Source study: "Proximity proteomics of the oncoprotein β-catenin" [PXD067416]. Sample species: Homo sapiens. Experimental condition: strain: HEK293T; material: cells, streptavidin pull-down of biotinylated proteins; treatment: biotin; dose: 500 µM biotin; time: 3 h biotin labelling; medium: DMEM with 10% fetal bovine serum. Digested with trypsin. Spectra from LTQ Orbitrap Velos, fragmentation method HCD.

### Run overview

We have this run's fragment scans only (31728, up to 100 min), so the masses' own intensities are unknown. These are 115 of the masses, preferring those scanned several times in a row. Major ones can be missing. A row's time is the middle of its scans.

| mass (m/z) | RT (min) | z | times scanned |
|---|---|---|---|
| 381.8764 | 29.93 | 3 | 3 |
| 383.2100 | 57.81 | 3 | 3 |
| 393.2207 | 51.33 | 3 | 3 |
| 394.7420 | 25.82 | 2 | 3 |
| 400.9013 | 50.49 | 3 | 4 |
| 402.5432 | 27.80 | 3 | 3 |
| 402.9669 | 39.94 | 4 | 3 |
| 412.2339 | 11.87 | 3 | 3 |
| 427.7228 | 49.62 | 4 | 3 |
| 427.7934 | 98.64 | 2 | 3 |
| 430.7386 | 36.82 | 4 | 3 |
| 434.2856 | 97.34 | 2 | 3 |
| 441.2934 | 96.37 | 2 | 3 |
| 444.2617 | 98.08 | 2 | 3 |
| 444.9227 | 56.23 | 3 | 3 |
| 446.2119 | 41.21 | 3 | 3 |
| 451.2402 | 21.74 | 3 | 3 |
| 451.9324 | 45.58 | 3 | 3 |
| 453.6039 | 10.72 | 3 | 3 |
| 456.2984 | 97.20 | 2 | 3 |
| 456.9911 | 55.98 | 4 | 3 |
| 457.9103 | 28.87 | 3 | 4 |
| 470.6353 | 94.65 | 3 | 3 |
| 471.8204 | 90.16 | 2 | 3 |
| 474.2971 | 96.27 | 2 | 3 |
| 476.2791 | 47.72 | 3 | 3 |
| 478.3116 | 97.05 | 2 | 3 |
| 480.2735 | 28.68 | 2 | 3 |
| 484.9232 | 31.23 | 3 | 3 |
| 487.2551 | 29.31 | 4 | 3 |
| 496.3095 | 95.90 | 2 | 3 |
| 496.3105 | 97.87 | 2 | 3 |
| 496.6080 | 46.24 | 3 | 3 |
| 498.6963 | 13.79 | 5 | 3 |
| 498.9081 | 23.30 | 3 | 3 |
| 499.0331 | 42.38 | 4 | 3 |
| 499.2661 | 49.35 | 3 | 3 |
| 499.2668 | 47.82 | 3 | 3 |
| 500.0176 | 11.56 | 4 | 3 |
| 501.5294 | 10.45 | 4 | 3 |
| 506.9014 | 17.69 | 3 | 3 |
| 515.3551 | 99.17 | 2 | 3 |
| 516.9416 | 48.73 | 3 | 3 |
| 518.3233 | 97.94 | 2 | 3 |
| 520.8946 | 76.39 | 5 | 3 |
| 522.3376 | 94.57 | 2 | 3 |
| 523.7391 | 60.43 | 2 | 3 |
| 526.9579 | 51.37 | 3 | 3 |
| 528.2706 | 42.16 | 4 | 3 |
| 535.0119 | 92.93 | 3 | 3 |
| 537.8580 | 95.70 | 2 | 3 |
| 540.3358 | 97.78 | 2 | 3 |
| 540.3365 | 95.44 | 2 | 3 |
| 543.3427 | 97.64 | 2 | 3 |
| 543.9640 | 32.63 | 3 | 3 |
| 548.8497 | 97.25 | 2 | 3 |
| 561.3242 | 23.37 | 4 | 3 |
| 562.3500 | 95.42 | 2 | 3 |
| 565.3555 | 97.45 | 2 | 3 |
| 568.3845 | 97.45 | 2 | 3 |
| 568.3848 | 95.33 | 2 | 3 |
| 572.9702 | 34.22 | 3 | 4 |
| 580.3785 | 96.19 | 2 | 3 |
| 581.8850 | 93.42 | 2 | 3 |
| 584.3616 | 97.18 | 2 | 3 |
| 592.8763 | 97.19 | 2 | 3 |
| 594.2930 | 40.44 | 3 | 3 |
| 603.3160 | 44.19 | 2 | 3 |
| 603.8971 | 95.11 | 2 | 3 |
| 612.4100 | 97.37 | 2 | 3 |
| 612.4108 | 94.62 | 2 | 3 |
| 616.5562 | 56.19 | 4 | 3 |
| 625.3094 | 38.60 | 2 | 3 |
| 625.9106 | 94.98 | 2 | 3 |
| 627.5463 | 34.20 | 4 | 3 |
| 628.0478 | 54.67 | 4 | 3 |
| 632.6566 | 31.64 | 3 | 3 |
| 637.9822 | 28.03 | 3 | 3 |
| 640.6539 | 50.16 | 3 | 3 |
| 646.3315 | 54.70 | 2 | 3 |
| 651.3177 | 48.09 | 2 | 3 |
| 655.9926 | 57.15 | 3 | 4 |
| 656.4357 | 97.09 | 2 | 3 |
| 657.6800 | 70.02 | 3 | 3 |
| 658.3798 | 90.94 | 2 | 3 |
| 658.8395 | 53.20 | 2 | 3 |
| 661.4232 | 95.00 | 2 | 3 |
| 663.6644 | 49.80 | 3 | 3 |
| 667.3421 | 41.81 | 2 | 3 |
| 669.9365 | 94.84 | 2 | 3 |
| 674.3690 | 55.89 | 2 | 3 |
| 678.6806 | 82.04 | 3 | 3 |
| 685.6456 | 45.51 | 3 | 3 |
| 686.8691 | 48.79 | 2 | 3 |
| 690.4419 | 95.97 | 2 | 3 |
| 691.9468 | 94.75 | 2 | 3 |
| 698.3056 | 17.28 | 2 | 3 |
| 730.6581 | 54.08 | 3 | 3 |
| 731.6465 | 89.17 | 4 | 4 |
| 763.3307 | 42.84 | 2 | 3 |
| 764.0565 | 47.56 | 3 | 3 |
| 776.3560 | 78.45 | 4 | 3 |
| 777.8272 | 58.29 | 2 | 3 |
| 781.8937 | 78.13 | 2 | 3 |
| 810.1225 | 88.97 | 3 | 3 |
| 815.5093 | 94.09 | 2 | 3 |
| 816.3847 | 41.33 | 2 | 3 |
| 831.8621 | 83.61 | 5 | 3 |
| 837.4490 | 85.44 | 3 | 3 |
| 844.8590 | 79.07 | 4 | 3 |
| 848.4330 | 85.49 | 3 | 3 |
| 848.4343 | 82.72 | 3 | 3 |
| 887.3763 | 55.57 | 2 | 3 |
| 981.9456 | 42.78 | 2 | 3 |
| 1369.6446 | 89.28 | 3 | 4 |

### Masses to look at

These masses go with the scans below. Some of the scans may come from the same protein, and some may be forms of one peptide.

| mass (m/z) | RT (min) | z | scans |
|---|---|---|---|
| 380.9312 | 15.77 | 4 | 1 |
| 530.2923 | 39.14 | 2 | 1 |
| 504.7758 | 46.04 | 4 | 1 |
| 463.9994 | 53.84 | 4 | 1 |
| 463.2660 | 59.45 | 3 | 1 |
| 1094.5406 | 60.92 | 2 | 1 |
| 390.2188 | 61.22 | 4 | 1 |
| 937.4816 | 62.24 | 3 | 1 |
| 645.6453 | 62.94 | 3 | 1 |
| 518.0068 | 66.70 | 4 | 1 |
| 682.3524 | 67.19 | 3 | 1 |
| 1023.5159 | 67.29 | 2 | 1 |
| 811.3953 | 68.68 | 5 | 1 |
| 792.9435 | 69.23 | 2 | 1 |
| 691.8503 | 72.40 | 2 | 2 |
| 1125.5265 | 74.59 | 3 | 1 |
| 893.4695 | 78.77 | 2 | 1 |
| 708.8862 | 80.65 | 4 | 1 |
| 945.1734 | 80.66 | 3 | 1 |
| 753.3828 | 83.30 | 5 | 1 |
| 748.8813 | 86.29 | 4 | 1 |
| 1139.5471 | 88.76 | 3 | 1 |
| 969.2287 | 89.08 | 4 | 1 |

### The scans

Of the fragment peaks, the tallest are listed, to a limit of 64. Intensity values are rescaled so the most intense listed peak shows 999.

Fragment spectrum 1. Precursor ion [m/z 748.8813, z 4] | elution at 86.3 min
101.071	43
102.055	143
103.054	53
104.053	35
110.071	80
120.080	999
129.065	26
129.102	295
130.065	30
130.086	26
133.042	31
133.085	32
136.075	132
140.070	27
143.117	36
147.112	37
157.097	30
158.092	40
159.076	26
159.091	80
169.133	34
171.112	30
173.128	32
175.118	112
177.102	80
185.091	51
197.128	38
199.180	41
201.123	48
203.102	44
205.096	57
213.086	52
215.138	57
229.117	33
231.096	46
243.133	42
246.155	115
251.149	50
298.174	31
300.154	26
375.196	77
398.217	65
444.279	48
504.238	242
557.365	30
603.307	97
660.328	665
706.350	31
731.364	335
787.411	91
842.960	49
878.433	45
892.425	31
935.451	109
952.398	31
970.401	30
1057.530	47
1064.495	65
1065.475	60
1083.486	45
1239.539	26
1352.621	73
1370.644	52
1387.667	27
Ion assignments:
175.118: y1 +R
246.155: y2 +A
375.196: y3 +E
504.238: y4 +E
603.307: y5 +V
660.328: y6 +G
731.364: y7 +A
878.433: y8 +F
935.451: y9 +G
1064.495: y10 +E
231.096: b2 +ET
970.401: b9
1083.486: b10 +I
1370.644: b13 +SSL
158.092: y1-NH3
213.086: b2-H2O
952.398: b9-H2O
1065.475: b10-H2O
1239.539: b12-H2O
1352.621: b13-H2O
102.055: a1
203.102: a2
101.071: int(AG-CO)
129.065: int(AG)
129.102: int(GV-CO)
157.097: int(GV)
173.128: int(SL-CO)
177.102: int(GF-CO)
197.128: int(TL-H2O)
201.123: int(SL)
205.096: int(GF)
215.138: int(TL)
229.117: int(DI)
243.133: int(LE)
251.149: int(LH)
300.154: int(LEG)
444.279: int(LKTT)
110.071: immonium H
120.080: immonium F
Potential peptides:
- ETTESLHGDISSLKTTLLEGFAGVEEAR at M+2 (confidence 99%)
Protein: Nuclear pore complex protein Nup214 (NUP214, P35658)

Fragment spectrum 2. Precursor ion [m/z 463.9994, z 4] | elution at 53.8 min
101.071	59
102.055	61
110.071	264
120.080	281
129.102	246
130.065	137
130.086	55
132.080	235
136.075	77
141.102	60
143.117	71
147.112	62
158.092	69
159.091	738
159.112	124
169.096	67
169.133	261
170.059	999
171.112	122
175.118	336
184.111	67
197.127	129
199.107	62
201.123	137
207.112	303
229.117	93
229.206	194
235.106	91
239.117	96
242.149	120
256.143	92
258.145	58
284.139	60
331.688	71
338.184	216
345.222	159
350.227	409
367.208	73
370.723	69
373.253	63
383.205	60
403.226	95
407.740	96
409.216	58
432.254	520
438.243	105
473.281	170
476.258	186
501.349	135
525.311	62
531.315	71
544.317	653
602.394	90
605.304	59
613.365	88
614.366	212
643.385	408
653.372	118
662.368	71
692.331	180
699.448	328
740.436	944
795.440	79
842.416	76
Ion assignments:
175.118: y1 +R
345.222: y3 +GL
432.254: y4 +S
158.092: b3^2 +GRT
525.311: b5 +PL
662.368: b6 +H
331.688: b6^2
367.208: b7^2 +A
438.243: b9^2 +AA
110.071: immonium H
120.080: immonium F
Potential peptides:
- GRTPLHAAAFADNVSGLR (confidence 99%)
Protein: Serine/threonine-protein phosphatase 6 regulatory ankyrin repeat subunit C (ANKRD52, Q8NB46)

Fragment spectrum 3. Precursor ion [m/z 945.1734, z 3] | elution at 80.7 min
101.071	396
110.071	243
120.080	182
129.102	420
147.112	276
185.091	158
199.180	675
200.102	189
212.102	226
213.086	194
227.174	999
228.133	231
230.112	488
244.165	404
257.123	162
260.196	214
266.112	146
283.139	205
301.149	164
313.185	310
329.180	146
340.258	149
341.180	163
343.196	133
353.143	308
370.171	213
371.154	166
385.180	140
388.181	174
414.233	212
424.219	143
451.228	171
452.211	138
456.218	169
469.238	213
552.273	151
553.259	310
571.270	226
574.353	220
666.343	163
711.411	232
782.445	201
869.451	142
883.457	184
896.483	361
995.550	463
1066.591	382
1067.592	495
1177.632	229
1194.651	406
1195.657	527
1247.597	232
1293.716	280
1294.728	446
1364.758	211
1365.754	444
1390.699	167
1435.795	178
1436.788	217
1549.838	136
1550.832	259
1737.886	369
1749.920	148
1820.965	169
Ion assignments:
147.112: y1 +K
260.196: y2 +L
244.165: y4^2 +NI
574.353: y5 +S
711.411: y6 +H
782.445: y7 +A
896.483: y8 +N
995.550: y9 +V
1066.591: y10 +A
1194.651: y11 +Q
1293.716: y12 +V
1364.758: y13 +A
1435.795: y14 +A
1549.838: y15 +N
230.112: b2 +QT
301.149: b3 +A
388.181: b4 +S
129.102: y1-H2O
1177.632: y11-NH3
212.102: b2-H2O
213.086: b2-NH3
283.139: b3-H2O
370.171: b4-H2O
371.154: b4-NH3
469.238: b5-H2O
571.270: b6-NH3
101.071: a1
199.180: int(IL-CO)
200.102: int(QA)
227.174: int(IL)
228.133: int(VQ)
257.123: int(NAA)
313.185: int(LQA)
343.196: int(TLQ)
385.180: int(AAQN)
414.233: int(TLQA)
110.071: immonium H
1067.592: y10 isotope
1195.657: y11 isotope
1294.728: y12 isotope
1365.754: y13 isotope
1436.788: y14 isotope
1550.832: y15 isotope
Potential peptides:
- QTASVTLQAIAAQNAAVQAVNAHSNILK at M+1 (confidence 30%)
- QTASVTLQAIAAQN[Deamidated]AAVQAVNAHSNILK (confidence 25%)
- QTASVTLQAIAAQ[Deamidated]NAAVQAVNAHSNILK (confidence 15%)
- QTASVTLQ[Deamidated]AIAAQNAAVQAVNAHSNILK (confidence 15%)
Protein: MICOS complex subunit MIC60 (IMMT, Q16891)

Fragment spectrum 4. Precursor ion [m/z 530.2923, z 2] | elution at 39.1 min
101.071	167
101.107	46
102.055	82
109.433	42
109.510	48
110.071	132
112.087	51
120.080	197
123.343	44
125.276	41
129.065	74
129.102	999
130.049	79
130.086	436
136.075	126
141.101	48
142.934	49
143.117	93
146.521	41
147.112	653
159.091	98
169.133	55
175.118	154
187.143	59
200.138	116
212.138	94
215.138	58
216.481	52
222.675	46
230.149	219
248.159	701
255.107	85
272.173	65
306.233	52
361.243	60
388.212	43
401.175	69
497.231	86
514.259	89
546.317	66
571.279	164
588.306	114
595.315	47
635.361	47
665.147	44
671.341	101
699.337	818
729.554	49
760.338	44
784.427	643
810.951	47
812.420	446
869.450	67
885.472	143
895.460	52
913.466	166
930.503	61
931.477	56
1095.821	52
Ion assignments:
147.112: y1 +K
248.159: y2 +T
361.243: y3 +I
546.317: y5 +GQ
130.049: b1 +[Acetyl]-S
401.175: b3 +DR
514.259: b4 +L
571.279: b5 +G
699.337: b6 +Q
812.420: b7 +I
913.466: b8 +T
129.102: y1-H2O
130.086: y1-NH3
230.149: y2-H2O
497.231: b4-NH3
895.460: b8-H2O
102.055: a1
671.341: a6
784.427: a7
885.472: a8
187.143: int(IT-CO)
215.138: int(IT)
101.071: immonium Q
101.107: immonium K
112.087: immonium R-NH3
Potential peptides:
- [Acetyl]-SDRLGQITK (confidence 99%)
Protein: Protein PRRC2B (PRRC2B, Q5JSZ5)

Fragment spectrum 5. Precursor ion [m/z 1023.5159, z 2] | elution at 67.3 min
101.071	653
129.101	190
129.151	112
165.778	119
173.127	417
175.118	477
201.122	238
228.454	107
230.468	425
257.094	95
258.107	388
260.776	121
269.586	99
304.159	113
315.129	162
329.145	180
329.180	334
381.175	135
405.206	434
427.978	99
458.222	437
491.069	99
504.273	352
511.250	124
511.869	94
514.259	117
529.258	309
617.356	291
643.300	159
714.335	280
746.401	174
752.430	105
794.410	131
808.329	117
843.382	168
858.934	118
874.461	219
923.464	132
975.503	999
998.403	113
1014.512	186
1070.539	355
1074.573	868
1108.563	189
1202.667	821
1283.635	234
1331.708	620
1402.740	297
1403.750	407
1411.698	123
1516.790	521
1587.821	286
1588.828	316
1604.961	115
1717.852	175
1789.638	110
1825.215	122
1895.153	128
Ion assignments:
175.118: y1 +R
304.159: y2 +E
405.206: y3 +T
504.273: y4 +V
617.356: y5 +I
746.401: y6 +E
874.461: y7 +Q
975.503: y8 +T
1074.573: y9 +V
1202.667: y10 +K
1331.708: y11 +E
1402.740: y12 +A
1516.790: y13 +N
1587.821: y14 +A
794.410: y14^2
858.934: y15^2 +E
201.122: b2 +SL
329.180: b3 +Q
458.222: b4 +E
529.258: b5 +A
643.300: b6 +N
714.335: b7 +A
843.382: b8 +E
1070.539: b10 +KV
511.250: b5-H2O
173.127: a2
1014.512: p-NH3^2
258.107: int(QE)
315.129: int(EAN)
329.145: int(QEA)
101.071: immonium Q
1403.750: y12 isotope
1588.828: y14 isotope
Potential peptides:
- SLQEANAEKVTQEIVTER at M+1 (confidence 90%)
Protein: Desmoglein-2 (DSG2, Q14126)

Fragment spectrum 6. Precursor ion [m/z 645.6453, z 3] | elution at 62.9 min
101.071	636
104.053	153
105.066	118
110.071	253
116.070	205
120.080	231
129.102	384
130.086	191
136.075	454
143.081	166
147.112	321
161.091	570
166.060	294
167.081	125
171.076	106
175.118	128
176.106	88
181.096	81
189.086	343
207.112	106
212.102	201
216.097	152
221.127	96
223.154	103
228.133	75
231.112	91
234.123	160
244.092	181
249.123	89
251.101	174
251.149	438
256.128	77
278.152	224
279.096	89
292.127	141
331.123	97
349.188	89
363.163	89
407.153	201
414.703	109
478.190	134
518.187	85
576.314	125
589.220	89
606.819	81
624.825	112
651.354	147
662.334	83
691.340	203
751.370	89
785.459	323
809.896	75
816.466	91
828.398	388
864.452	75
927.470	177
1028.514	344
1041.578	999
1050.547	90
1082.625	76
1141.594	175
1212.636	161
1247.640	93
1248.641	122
Ion assignments:
147.112: y1 +K
278.152: y2 +M
349.188: y3 +A
576.314: y5 +NL
691.340: y6 +D
828.398: y7 +H
414.703: y7^2
927.470: y8 +V
1028.514: y9 +T
1141.594: y10 +L
1212.636: y11 +A
606.819: y11^2
809.896: y14^2 +DYQ
189.086: b2 +TS
129.102: y1-H2O
130.086: y1-NH3
662.334: y12-NH3^2
171.076: b2-H2O
161.091: a2
331.123: int(SQD)
363.163: int(YQA)
407.153: int(QDY)
478.190: int(DYQA)
101.071: immonium Q
104.053: immonium M
110.071: immonium H
136.075: immonium Y
Potential peptides:
- TSQDYQALTVHDNLAMK (confidence 99%)
Protein: Condensin complex subunit 3 (NCAPG, Q9BPX3)

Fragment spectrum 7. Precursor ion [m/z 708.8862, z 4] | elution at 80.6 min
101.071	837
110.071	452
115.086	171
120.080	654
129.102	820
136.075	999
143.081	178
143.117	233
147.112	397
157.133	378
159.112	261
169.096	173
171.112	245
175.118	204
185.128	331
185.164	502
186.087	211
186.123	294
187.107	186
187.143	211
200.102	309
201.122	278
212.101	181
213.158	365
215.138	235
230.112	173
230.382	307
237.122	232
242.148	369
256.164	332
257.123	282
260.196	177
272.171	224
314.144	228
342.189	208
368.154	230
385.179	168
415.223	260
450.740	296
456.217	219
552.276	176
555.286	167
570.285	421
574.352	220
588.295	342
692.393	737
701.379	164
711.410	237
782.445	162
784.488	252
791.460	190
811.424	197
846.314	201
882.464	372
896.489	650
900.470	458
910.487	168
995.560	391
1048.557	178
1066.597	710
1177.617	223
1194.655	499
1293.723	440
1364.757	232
Ion assignments:
147.112: y1 +K
260.196: y2 +L
187.143: y3^2 +I
574.352: y5 +SN
711.410: y6 +H
782.445: y7 +A
896.489: y8 +N
995.560: y9 +V
1066.597: y10 +A
1194.655: y11 +Q
1293.723: y12 +V
1364.757: y13 +A
910.487: y18^2
230.112: b2 +QT
588.295: b6
701.379: b7 +L
900.470: b9 +QA
129.102: y1-H2O
1177.617: y11-NH3
212.101: b2-H2O
570.285: b6-H2O
811.424: b8-H2O
882.464: b9-H2O
101.071: a1
115.086: int(AA-CO)
143.081: int(AA)
143.117: int(AV-CO)
157.133: int(AI-CO)
159.112: int(SV-CO)
169.096: int(SV-H2O)
171.112: int(AV)
185.128: int(AI)
186.087: int(NA)
187.107: int(SV)
200.102: int(QA)
201.122: int(VT)
215.138: int(TL)
242.148: int(LQ)
256.164: int(AIA)
257.123: int(NAA)
314.144: int(AQN)
385.179: int(AAQN)
110.071: immonium H
Potential peptides:
- QTASVTLQAIAAQNAAVQAVNAHSNILK (confidence 99%)
Protein: MICOS complex subunit MIC60 (IMMT, Q16891)

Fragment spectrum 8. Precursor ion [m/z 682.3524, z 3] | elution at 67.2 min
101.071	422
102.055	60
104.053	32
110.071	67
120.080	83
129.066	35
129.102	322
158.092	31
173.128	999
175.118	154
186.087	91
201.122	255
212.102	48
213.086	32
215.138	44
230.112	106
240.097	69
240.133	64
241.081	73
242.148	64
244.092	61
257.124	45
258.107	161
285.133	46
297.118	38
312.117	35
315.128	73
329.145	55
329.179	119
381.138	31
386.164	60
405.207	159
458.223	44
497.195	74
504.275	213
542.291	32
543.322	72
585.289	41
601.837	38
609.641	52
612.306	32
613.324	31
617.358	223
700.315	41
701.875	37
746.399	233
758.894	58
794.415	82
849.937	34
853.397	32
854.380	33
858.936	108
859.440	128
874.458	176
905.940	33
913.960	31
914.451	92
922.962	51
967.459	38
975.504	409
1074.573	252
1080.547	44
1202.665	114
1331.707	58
Ion assignments:
175.118: y1 +R
405.207: y3 +TE
504.275: y4 +V
617.358: y5 +I
746.399: y6 +E
874.458: y7 +Q
975.504: y8 +T
1074.573: y9 +V
1202.665: y10 +K
601.837: y10^2
1331.707: y11 +E
701.875: y12^2 +A
758.894: y13^2 +N
794.415: y14^2 +A
858.936: y15^2 +E
922.962: y16^2 +Q
201.122: b2 +SL
329.179: b3 +Q
458.223: b4 +E
158.092: y1-NH3
849.937: y15-H2O^2
913.960: y16-H2O^2
914.451: y16-NH3^2
173.128: a2
186.087: int(AN)
212.102: int(TQ-H2O)
230.112: int(TQ)
240.097: int(QE-H2O)
242.148: int(LQ)
257.124: int(ANA)
258.107: int(QE)
297.118: int(EAN-H2O)
315.128: int(EAN)
329.145: int(QEA)
386.164: int(EANA)
101.071: immonium Q
102.055: immonium E
859.440: y15^2 isotope
Potential peptides:
- SLQEANAEKVTQEIVTER (confidence 99%)
Protein: Desmoglein-2 (DSG2, Q14126)

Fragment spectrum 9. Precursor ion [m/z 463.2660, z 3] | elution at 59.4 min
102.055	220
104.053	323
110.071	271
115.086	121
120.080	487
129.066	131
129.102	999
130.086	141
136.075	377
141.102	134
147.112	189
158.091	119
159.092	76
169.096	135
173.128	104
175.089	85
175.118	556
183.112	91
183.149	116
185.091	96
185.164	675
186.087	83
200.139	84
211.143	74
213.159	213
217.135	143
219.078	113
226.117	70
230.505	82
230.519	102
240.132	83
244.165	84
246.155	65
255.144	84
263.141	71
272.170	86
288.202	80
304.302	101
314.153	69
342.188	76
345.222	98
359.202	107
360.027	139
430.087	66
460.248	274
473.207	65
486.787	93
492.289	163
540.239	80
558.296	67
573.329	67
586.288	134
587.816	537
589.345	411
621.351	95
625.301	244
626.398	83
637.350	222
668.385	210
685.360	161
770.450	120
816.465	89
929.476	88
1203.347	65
Ion assignments:
175.118: y1 +R
246.155: y2 +A
345.222: y3 +V
492.289: y4 +F
589.345: y5 +P
816.465: y7 +NL
486.787: y8^2 +R
587.816: y10^2 +SD
637.350: y11^2 +V
213.159: b2 +IV
685.360: b6
158.091: y1-NH3
185.164: a2
473.207: int(SDRN)
120.080: immonium F
Potential peptides:
- IVSDRNLPFVAR at M+1 (confidence 90%)

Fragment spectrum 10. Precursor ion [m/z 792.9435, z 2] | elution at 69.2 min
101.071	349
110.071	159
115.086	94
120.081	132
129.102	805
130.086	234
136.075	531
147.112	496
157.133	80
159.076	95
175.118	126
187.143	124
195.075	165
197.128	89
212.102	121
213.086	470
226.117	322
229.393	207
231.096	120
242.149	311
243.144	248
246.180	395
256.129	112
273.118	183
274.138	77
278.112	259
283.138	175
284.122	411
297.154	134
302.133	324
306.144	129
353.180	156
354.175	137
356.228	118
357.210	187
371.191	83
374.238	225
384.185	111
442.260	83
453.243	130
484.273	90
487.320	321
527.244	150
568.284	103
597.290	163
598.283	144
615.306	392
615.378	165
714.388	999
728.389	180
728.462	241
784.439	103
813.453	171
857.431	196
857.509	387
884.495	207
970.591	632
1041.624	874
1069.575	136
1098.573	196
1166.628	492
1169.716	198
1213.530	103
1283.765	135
Ion assignments:
147.112: y1 +K
246.180: y2 +V
374.238: y3 +Q
487.320: y4 +L
615.378: y5 +Q
728.462: y6 +L
857.509: y7 +E
970.591: y8 +I
1041.624: y9 +A
1169.716: y10 +K
1283.765: y11 +N
231.096: b2 +[Acetyl]-TS
302.133: b3 +A
615.306: b6 +NKA
728.389: b7 +I
857.431: b8 +E
1098.573: b10 +LQ
129.102: y1-H2O
130.086: y1-NH3
356.228: y3-H2O
357.210: y3-NH3
213.086: b2-H2O
284.122: b3-H2O
527.244: b5-NH3
597.290: b6-H2O
598.283: b6-NH3
274.138: a3
784.439: p-NH3^2
159.076: int(SA)
242.149: int(LQ)
243.144: int(NK)
273.118: int(SAN)
353.180: int(ELQ-H2O)
371.191: int(ELQ)
442.260: int(KAIE)
484.273: int(IELQ)
101.071: immonium Q
Potential peptides:
- [Acetyl]-TSANKAIELQLQVK (confidence 90%)
Protein: RNA polymerase II-associated protein 3 (RPAP3, Q9H6T3)
Probably mixed in: AAYNPGQAVPWNAVK (2+), giving b3 306.144, y6 714.388, y7 813.453, y8 884.495, y10 1069.575, y11 1166.628

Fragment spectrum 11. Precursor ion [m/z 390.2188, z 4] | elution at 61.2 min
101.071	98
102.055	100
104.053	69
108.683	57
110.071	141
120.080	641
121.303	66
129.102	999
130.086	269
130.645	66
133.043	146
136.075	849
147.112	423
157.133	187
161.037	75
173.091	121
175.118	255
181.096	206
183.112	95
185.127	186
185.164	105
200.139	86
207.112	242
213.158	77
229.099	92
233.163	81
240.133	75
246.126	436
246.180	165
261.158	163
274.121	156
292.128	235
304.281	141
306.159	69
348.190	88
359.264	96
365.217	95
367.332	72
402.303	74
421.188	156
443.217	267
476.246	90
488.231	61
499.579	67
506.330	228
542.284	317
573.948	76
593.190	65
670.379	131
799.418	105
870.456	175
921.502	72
Ion assignments:
175.118: y1 +R
306.159: y2 +M
443.217: y3 +H
542.284: y4 +V
670.379: y5 +K
799.418: y6 +E
870.456: y7 +A
185.127: b2 +LA
348.190: b3 +Y
476.246: b4 +Q
157.133: a2
101.071: immonium Q
102.055: immonium E
104.053: immonium M
110.071: immonium H
136.075: immonium Y
Potential peptides:
- LAYQVLAEKVHMR (confidence 99%)
Protein: Condensin complex subunit 3 (NCAPG, Q9BPX3)

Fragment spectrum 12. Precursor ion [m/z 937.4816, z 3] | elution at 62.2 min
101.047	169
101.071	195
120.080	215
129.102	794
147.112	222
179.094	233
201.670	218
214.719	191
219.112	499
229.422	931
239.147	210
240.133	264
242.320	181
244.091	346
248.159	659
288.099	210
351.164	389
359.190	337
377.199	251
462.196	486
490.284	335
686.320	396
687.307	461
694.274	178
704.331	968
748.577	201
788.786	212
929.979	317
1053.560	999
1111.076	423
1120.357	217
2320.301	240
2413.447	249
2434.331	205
Ion assignments:
147.112: y1 +K
248.159: y2 +T
377.199: y3 +E
490.284: y4 +I
1053.560: y19^2
219.112: b2 +FA
462.196: b4 +DQ
704.331: b6 +KN
129.102: y1-H2O
359.190: y3-H2O
686.320: b6-H2O
687.307: b6-NH3
244.091: int(DQ)
101.071: immonium Q
120.080: immonium F
Potential peptides:
- FADQKNPPNQSSNERPPSLLVIETK at M+1 (confidence 85%)
Protein: U2 snRNP-associated SURP motif-containing protein (U2SURP, O15042)

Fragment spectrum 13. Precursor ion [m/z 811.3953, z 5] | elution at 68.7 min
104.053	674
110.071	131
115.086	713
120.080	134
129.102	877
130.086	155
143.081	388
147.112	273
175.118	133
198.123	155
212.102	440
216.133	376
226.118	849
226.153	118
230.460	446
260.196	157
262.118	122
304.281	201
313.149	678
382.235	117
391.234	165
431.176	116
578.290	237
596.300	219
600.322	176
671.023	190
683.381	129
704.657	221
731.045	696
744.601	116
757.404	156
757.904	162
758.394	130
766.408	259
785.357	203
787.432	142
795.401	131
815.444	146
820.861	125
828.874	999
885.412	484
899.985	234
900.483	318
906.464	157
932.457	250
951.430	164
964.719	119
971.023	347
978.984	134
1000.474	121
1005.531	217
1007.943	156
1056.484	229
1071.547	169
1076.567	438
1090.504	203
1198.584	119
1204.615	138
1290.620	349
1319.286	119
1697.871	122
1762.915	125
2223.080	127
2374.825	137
Ion assignments:
147.112: y1 +K
260.196: y2 +L
391.234: y3 +M
795.401: y6 +FEQ
932.457: y7 +H
785.357: y13^2
828.874: y14^2 +S
885.412: y15^2 +L
1007.943: y17^2 +NM
1056.484: y18^2 +P
704.657: y18^3
143.081: b2 +AA
971.023: b20^2
1076.567: b22^2 +PN
129.102: y1-H2O
130.086: y1-NH3
115.086: a2
313.149: int(PQS)
596.300: int(PQSPSV)
104.053: immonium M
110.071: immonium H
120.080: immonium F
Potential peptides:
- AAPQSPSVPKKPGPPVLSSDPNMLSNEEAGHHFEQMLK at M+1 (confidence 90%)
Protein: Nuclear pore complex protein Nup155 (NUP155, O75694)

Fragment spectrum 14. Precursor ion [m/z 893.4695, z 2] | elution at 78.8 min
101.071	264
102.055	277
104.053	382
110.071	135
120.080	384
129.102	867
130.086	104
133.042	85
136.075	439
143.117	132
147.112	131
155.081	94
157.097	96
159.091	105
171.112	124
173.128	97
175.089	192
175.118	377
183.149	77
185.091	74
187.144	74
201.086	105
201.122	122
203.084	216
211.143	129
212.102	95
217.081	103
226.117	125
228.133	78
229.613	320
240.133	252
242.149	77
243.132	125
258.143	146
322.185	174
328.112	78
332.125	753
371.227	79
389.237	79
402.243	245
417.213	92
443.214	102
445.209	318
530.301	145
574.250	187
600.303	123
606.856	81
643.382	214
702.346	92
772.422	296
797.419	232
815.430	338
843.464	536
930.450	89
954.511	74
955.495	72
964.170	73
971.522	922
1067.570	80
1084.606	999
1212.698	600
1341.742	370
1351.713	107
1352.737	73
Ion assignments:
175.118: y1 +R
402.243: y4 +GAV
530.301: y5 +Q
643.382: y6 +L
772.422: y7 +E
843.464: y8 +A
971.522: y9 +Q
1084.606: y10 +L
1212.698: y11 +K
606.856: y11^2
1341.742: y12 +E
203.084: b2 +MA
332.125: b3 +E
445.209: b4 +L
574.250: b5 +E
702.346: b6 +K
815.430: b7 +L
1067.570: y10-NH3
797.419: b7-H2O
175.089: a2
417.213: a4
143.117: int(AV-CO)
171.112: int(AV)
201.086: int(AE)
228.133: int(GAV)
240.133: int(EK-H2O)
242.149: int(LQ)
243.132: int(EL)
258.143: int(EK)
371.227: int(LEK)
443.214: int(AELE)
101.071: immonium Q
102.055: immonium E
104.053: immonium M
Potential peptides:
- MAELEKLQAELQGAVR (confidence 90%)
Protein: E3 ubiquitin-protein ligase BRE1B (RNF40, O75150)

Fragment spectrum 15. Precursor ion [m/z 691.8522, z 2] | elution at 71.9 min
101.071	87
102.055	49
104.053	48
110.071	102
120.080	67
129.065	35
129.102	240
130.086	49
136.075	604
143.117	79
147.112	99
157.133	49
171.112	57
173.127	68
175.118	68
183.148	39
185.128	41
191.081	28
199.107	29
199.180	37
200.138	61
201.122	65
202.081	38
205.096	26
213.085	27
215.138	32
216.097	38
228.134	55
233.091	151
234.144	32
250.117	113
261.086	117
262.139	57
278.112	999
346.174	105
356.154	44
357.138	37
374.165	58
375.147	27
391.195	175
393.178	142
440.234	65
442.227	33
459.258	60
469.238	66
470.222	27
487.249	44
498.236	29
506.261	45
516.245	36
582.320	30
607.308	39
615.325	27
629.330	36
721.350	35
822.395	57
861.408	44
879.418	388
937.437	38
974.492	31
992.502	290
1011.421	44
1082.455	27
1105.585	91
Ion assignments:
147.112: y1 +K
262.139: y2 +D
393.178: y3 +M
506.261: y4 +I
607.308: y5 +T
721.350: y6 +N
822.395: y7 +T
879.418: y8 +G
992.502: y9 +L
1105.585: y10 +I
278.112: b2 +YN
391.195: b3 +I
129.102: y1-H2O
130.086: y1-NH3
861.408: y8-H2O
974.492: y9-H2O
261.086: b2-NH3
374.165: b3-NH3
487.249: b4-NH3
250.117: a2
143.117: int(LG-CO)
171.112: int(LG)
200.138: int(NI-CO)
215.138: int(TI)
216.097: int(TN)
228.134: int(NI)
346.174: int(TIM)
104.053: immonium M
136.075: immonium Y
Potential peptides:
- YNILGTNTIMDK (confidence 99%)
Protein: Heterogeneous nuclear ribonucleoprotein U (HNRNPU, Q00839)

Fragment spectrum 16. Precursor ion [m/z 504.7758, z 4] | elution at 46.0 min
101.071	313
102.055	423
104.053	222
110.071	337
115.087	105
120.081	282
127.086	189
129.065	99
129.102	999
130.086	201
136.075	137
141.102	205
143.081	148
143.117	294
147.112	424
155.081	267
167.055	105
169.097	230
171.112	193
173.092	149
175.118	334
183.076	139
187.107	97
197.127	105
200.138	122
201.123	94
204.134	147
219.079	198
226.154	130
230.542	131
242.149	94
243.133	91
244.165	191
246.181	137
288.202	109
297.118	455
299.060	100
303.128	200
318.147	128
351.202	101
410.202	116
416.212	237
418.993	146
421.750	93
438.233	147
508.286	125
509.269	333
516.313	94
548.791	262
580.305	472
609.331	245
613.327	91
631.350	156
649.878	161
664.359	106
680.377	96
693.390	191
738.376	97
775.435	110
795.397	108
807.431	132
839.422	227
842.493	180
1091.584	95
Ion assignments:
147.112: y1 +K
246.181: y2 +V
1091.584: y9
631.350: y11^2 +AV
303.128: b3 +SSQ
416.212: b4 +L
129.102: y1-H2O
130.086: y1-NH3
101.071: immonium Q
102.055: immonium E
Potential peptides:
- SSQLLEPAVEETTKKEVK (confidence 90%)
Protein: Protein ELYS (AHCTF1, Q8WYP5)

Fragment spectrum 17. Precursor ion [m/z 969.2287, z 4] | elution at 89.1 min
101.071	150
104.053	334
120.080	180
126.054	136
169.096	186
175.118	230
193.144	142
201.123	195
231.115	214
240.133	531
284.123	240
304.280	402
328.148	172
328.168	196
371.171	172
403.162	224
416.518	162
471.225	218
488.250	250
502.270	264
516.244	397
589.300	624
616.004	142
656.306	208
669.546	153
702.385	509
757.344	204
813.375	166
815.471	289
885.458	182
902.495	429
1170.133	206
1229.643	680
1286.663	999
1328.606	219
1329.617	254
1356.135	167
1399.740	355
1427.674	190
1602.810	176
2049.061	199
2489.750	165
Ion assignments:
175.118: y1 +R
502.270: y5
589.300: y6 +S
702.385: y7 +L
815.471: y8 +L
902.495: y9 +S
1229.643: y12 +PET
1286.663: y13 +G
1399.740: y14 +L
885.458: y18^2
231.115: b2 +VM
403.162: b4 +GD
516.244: b5 +I
1328.606: b12
1427.674: b13 +V
488.250: a5
169.096: int(PA)
201.123: int(SL)
240.133: int(PAA)
284.123: int(DPA)
328.148: int(PET)
371.171: int(PAAM)
471.225: int(IPME)
104.053: immonium M
1329.617: b12 isotope
Potential peptides:
- VMGDIPMELVNEVMLTITDPAAMLGPETSLLSANAAR at M+3 (confidence 80%)
- VMGDIPMELVN[Deamidated]EVMLTITDPAAMLGPETSLLSANAAR at M+2 (confidence 10%)
Protein: Histone acetyltransferase KAT2A (KAT2A, Q92830)

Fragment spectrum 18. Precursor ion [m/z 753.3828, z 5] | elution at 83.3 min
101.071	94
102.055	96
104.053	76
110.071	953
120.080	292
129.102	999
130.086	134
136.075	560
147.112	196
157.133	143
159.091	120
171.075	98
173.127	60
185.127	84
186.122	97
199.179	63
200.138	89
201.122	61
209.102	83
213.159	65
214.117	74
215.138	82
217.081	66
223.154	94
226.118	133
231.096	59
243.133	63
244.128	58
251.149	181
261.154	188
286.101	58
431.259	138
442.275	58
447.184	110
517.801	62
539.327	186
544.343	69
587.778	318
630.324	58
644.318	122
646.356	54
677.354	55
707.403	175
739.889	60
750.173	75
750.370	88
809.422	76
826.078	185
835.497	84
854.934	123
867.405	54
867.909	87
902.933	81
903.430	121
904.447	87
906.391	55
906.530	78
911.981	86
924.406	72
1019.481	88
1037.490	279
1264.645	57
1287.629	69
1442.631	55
Ion assignments:
147.112: y1 +K
261.154: y2 +N
431.259: y4 +GL
544.343: y5 +L
707.403: y6 +Y
835.497: y7 +K
906.530: y8 +A
517.801: y9^2 +Q
1264.645: y11 +DD
739.889: y13^2 +LT
854.934: y15^2 +TE
677.354: y18^3 +AHL
826.078: y22^3
924.406: b8
1037.490: b9 +L
587.778: b10^2 +H
1287.629: b11 +L
644.318: b11^2
867.405: b15^2
902.933: b16^2 +A
1019.481: b27^3
129.102: y1-H2O
130.086: y1-NH3
244.128: y2-NH3
906.391: b8-H2O
173.127: int(SL-CO)
200.138: int(AK)
201.122: int(SL)
209.102: int(AH)
215.138: int(LT)
217.081: int(TD)
223.154: int(LH-CO)
231.096: int(TE)
243.133: int(EL)
251.149: int(LH)
447.184: int(PSFD)
101.071: immonium Q
102.055: immonium E
104.053: immonium M
110.071: immonium H
120.080: immonium F
136.075: immonium Y
867.909: b15^2 isotope
903.430: b16^2 isotope
Potential peptides:
- KMDEYVASLHLPSFDAHLTELTDDQAKYLGLNK (confidence 90%)
Protein: S-adenosylhomocysteine hydrolase-like protein 1 (AHCYL1, O43865)

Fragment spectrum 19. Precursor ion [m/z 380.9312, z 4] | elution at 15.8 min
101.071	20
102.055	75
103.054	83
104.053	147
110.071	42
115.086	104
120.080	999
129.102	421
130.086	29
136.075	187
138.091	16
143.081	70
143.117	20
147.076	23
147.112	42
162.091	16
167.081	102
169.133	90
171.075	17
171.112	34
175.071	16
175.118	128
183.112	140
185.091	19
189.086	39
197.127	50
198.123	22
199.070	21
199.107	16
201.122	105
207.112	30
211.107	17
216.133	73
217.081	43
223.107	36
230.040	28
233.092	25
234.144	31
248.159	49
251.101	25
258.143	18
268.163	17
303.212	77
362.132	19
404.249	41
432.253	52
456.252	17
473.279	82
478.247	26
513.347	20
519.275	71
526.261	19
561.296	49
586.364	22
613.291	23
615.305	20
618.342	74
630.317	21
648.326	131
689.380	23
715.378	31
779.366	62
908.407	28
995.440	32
Ion assignments:
175.118: y1 +R
303.212: y2 +K
432.253: y3 +E
561.296: y4 +E
648.326: y5 +S
779.366: y6 +M
908.407: y7 +E
995.440: y8 +S
526.261: b4
613.291: b5 +S
630.317: y5-H2O
207.112: a2
189.086: int(SE-CO)
198.123: int(SK-H2O)
199.070: int(SE-H2O)
216.133: int(SK)
217.081: int(SE)
223.107: int(YS-CO)
233.092: int(YS-H2O)
251.101: int(YS)
258.143: int(EK)
102.055: immonium E
104.053: immonium M
120.080: immonium F
136.075: immonium Y
Potential peptides:
- FSKYSEMSEEKR (confidence 99%)
Protein: U2 snRNP-associated SURP motif-containing protein (U2SURP, O15042)

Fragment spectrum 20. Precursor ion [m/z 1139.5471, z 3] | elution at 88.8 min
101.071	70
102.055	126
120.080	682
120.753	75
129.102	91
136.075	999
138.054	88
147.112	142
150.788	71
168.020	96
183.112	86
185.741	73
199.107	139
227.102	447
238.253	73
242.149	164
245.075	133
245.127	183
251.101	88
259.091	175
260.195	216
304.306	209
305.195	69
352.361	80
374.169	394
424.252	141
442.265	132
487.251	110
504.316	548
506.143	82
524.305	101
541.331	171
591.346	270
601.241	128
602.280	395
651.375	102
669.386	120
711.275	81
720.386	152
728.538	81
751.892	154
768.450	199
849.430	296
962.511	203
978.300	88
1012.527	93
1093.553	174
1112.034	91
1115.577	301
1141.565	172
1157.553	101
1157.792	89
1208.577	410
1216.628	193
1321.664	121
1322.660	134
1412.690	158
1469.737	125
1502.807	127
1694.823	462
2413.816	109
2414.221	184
Ion assignments:
147.112: y1 +K
260.195: y2 +L
504.316: y4 +PF
591.346: y5 +S
720.386: y6 +E
849.430: y7 +E
962.511: y8 +L
1093.553: y9 +M
1208.577: y10 +D
1321.664: y11 +L
1694.823: y14 +PEF
242.149: b2 +QI
442.265: b4 +SL
541.331: b5 +V
669.386: b7 +GA
768.450: b8 +V
1012.527: b10 +DE
1141.565: b11 +E
1412.690: b14 +VGD
129.102: y1-H2O
424.252: b4-H2O
524.305: b5-NH3
651.375: b7-H2O
101.071: a1
199.107: int(PE-CO)
227.102: int(PE)
245.075: int(DE)
245.127: int(FP)
259.091: int(EE)
374.169: int(FPE)
487.251: int(PEFL)
602.280: int(PEFLD)
102.055: immonium E
120.080: immonium F
136.075: immonium Y
1322.660: y11 isotope
Potential peptides:
- QISLVGAVDEEVGDYFPEFLDMLEESPFLK (confidence 99%)
Protein: Lysine-specific demethylase RSBN1L (RSBN1L, Q6PCB5) (or a close relative)

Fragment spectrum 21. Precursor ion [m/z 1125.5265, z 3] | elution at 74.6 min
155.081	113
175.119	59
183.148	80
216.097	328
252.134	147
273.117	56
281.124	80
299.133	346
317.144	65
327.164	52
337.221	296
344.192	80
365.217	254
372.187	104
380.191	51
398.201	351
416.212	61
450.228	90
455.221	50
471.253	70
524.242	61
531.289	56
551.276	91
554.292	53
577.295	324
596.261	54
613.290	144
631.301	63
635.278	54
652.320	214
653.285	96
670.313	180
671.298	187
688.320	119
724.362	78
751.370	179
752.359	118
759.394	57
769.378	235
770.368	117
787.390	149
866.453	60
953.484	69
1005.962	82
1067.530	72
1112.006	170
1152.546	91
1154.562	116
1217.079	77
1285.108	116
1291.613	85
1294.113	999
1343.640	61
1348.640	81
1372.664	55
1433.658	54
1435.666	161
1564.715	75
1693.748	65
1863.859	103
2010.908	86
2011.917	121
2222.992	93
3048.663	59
Ion assignments:
175.119: y1 +R
450.228: y4 +SST
551.276: y5 +T
652.320: y6 +T
866.453: y8 +TI
953.484: y9 +S
1067.530: y10 +N
1154.562: y11 +S
1291.613: y12 +H
1348.640: y13 +G
1435.666: y14 +S
1564.715: y15 +E
1693.748: y16 +E
1863.859: y18 +GL
2010.908: y19 +F
1005.962: y19^2
2222.992: y21 +PD
1112.006: y21^2
1217.079: y23^2 +PL
1294.113: y25^2 +PG
1343.640: y26^2 +V
216.097: b2 +NT
317.144: b3 +T
416.212: b4 +V
631.301: b7 +SGA
688.320: b8 +G
787.390: b9 +V
1285.108: y25-H2O^2
299.133: b3-H2O
398.201: b4-H2O
613.290: b7-H2O
670.313: b8-H2O
671.298: b8-NH3
769.378: b9-H2O
770.368: b9-NH3
759.394: a9
155.081: int(PG)
252.134: int(PGP)
273.117: int(SGAG)
365.217: int(PGPL)
577.295: int(PGPLPD)
2011.917: y19 isotope
Potential peptides:
- NTTVSGAGVPGPLPDFGLEESGHSNSTITTSSTR at M+1 (confidence 40%)
Protein: Desmoglein-2 (DSG2, Q14126), if the peptide is right

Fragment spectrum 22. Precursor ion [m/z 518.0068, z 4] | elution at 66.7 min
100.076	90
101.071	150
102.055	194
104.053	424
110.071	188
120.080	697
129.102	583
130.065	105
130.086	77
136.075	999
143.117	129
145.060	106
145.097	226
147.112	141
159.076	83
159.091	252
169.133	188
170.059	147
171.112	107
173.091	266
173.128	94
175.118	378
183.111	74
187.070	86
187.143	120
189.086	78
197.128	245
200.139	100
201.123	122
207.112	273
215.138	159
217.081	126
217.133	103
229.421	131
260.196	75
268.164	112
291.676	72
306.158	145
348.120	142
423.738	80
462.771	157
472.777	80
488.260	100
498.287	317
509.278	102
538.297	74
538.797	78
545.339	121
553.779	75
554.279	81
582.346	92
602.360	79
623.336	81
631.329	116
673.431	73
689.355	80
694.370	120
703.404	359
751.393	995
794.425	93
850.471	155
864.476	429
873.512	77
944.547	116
Ion assignments:
175.118: y1 +R
545.339: y4 +LKE
673.431: y5 +K
268.164: y6^3 +E
873.512: y7 +A
944.547: y8 +A
472.777: y8^2
538.297: y9^2 +M
631.329: y11^2 +GE
348.120: b3 +MSE
102.055: immonium E
104.053: immonium M
136.075: immonium Y
538.797: y9^2 isotope
Potential peptides:
- MSELPSYGEMAAEKLKER (confidence 99%)
Protein: EH domain-binding protein 1 (EHBP1, Q8NDI1)

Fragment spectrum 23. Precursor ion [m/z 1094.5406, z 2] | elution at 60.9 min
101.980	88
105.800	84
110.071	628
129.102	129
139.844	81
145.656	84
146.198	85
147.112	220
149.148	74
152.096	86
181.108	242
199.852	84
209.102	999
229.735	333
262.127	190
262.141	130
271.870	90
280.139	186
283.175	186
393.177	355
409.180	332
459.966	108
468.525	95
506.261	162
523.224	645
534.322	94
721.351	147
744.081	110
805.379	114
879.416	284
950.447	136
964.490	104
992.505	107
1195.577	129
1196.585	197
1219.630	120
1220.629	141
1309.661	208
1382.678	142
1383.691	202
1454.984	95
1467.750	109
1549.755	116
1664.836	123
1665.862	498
Ion assignments:
147.112: y1 +K
262.141: y2 +D
393.177: y3 +M
506.261: y4 +I
721.351: y6 +NT
879.416: y8 +GT
992.505: y9 +L
1219.630: y11 +NI
1382.678: y12 +Y
1664.836: y15 +PGK
209.102: b2 +HA
280.139: b3 +A
409.180: b4 +E
523.224: b5 +N
805.379: b8 +PGK
1195.577: b11 +YNI
129.102: y1-H2O
262.127: b3-H2O
950.447: b9-H2O
181.108: a2
283.175: int(PGK)
110.071: immonium H
1196.585: b11 isotope
1220.629: y11 isotope
1383.691: y12 isotope
1665.862: y15 isotope
Potential peptides:
- HAAENPGKYNILGTNTIMDK at M+1 (confidence 65%)
- HAAENPGKYN[Deamidated]ILGTNTIMDK (confidence 20%)
Protein: Heterogeneous nuclear ribonucleoprotein U (HNRNPU, Q00839)

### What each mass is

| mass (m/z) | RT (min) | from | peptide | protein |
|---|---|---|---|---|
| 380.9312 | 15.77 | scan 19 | FSKYSEMSEEKR | U2SURP |
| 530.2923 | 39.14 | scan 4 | [Acetyl]-SDRLGQITK | PRRC2B |
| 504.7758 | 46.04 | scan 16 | SSQLLEPAVEETTKKEVK | AHCTF1 |
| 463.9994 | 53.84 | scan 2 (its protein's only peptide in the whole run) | GRTPLHAAAFADNVSGLR | ANKRD52 (rests on one peptide) |
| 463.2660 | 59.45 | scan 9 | IVSDRNLPFVAR at M+1 | - |
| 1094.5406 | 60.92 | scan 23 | HAAENPGKYNILGTNTIMDK at M+1 (uncertain) | HNRNPU |
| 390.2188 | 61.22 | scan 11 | LAYQVLAEKVHMR | NCAPG |
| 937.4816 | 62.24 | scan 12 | FADQKNPPNQSSNERPPSLLVIETK at M+1 | U2SURP |
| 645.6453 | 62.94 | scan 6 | TSQDYQALTVHDNLAMK | NCAPG |
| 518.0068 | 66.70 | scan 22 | MSELPSYGEMAAEKLKER | EHBP1 |
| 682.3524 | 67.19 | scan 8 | SLQEANAEKVTQEIVTER | DSG2 |
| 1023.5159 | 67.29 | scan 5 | SLQEANAEKVTQEIVTER at M+1 | DSG2 |
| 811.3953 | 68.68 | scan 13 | AAPQSPSVPKKPGPPVLSSDPNMLSNEEAGHHFEQMLK at M+1 | NUP155 |
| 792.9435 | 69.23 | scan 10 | [Acetyl]-TSANKAIELQLQVK | RPAP3 |
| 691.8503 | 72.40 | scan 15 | YNILGTNTIMDK | HNRNPU |
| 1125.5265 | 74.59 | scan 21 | NTTVSGAGVPGPLPDFGLEESGHSNSTITTSSTR at M+1 (only a guess) | DSG2, if the peptide is right |
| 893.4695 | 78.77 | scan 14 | MAELEKLQAELQGAVR | RNF40 |
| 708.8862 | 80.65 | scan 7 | QTASVTLQAIAAQNAAVQAVNAHSNILK | IMMT |
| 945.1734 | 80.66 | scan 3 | QTASVTLQAIAAQNAAVQAVNAHSNILK at M+1 (modification uncertain) | IMMT |
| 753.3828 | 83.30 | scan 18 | KMDEYVASLHLPSFDAHLTELTDDQAKYLGLNK | AHCYL1 |
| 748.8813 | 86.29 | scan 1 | ETTESLHGDISSLKTTLLEGFAGVEEAR at M+2 | NUP214 |
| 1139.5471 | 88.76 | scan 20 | QISLVGAVDEEVGDYFPEFLDMLEESPFLK | RSBN1L (or a close relative) |
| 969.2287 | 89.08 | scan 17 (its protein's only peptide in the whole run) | VMGDIPMELVNEVMLTITDPAAMLGPETSLLSANAAR at M+3 (uncertain) | KAT2A (rests on one peptide) |

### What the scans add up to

- Scans 6 and 11: 2 peptides of Condensin complex subunit 3 (NCAPG, Q9BPX3). These scans cover residues 227-239 and 817-833 of its 1015 residues.
- Scans 12 and 19: 2 peptides of U2 snRNP-associated SURP motif-containing protein (U2SURP, O15042). These scans cover residues 164-188 and 830-841 of its 1029 residues.
- Scans 15 and 23: 2 peptides of Heterogeneous nuclear ribonucleoprotein U (HNRNPU, Q00839). These scans cover residues 517-536 of its 825 residues.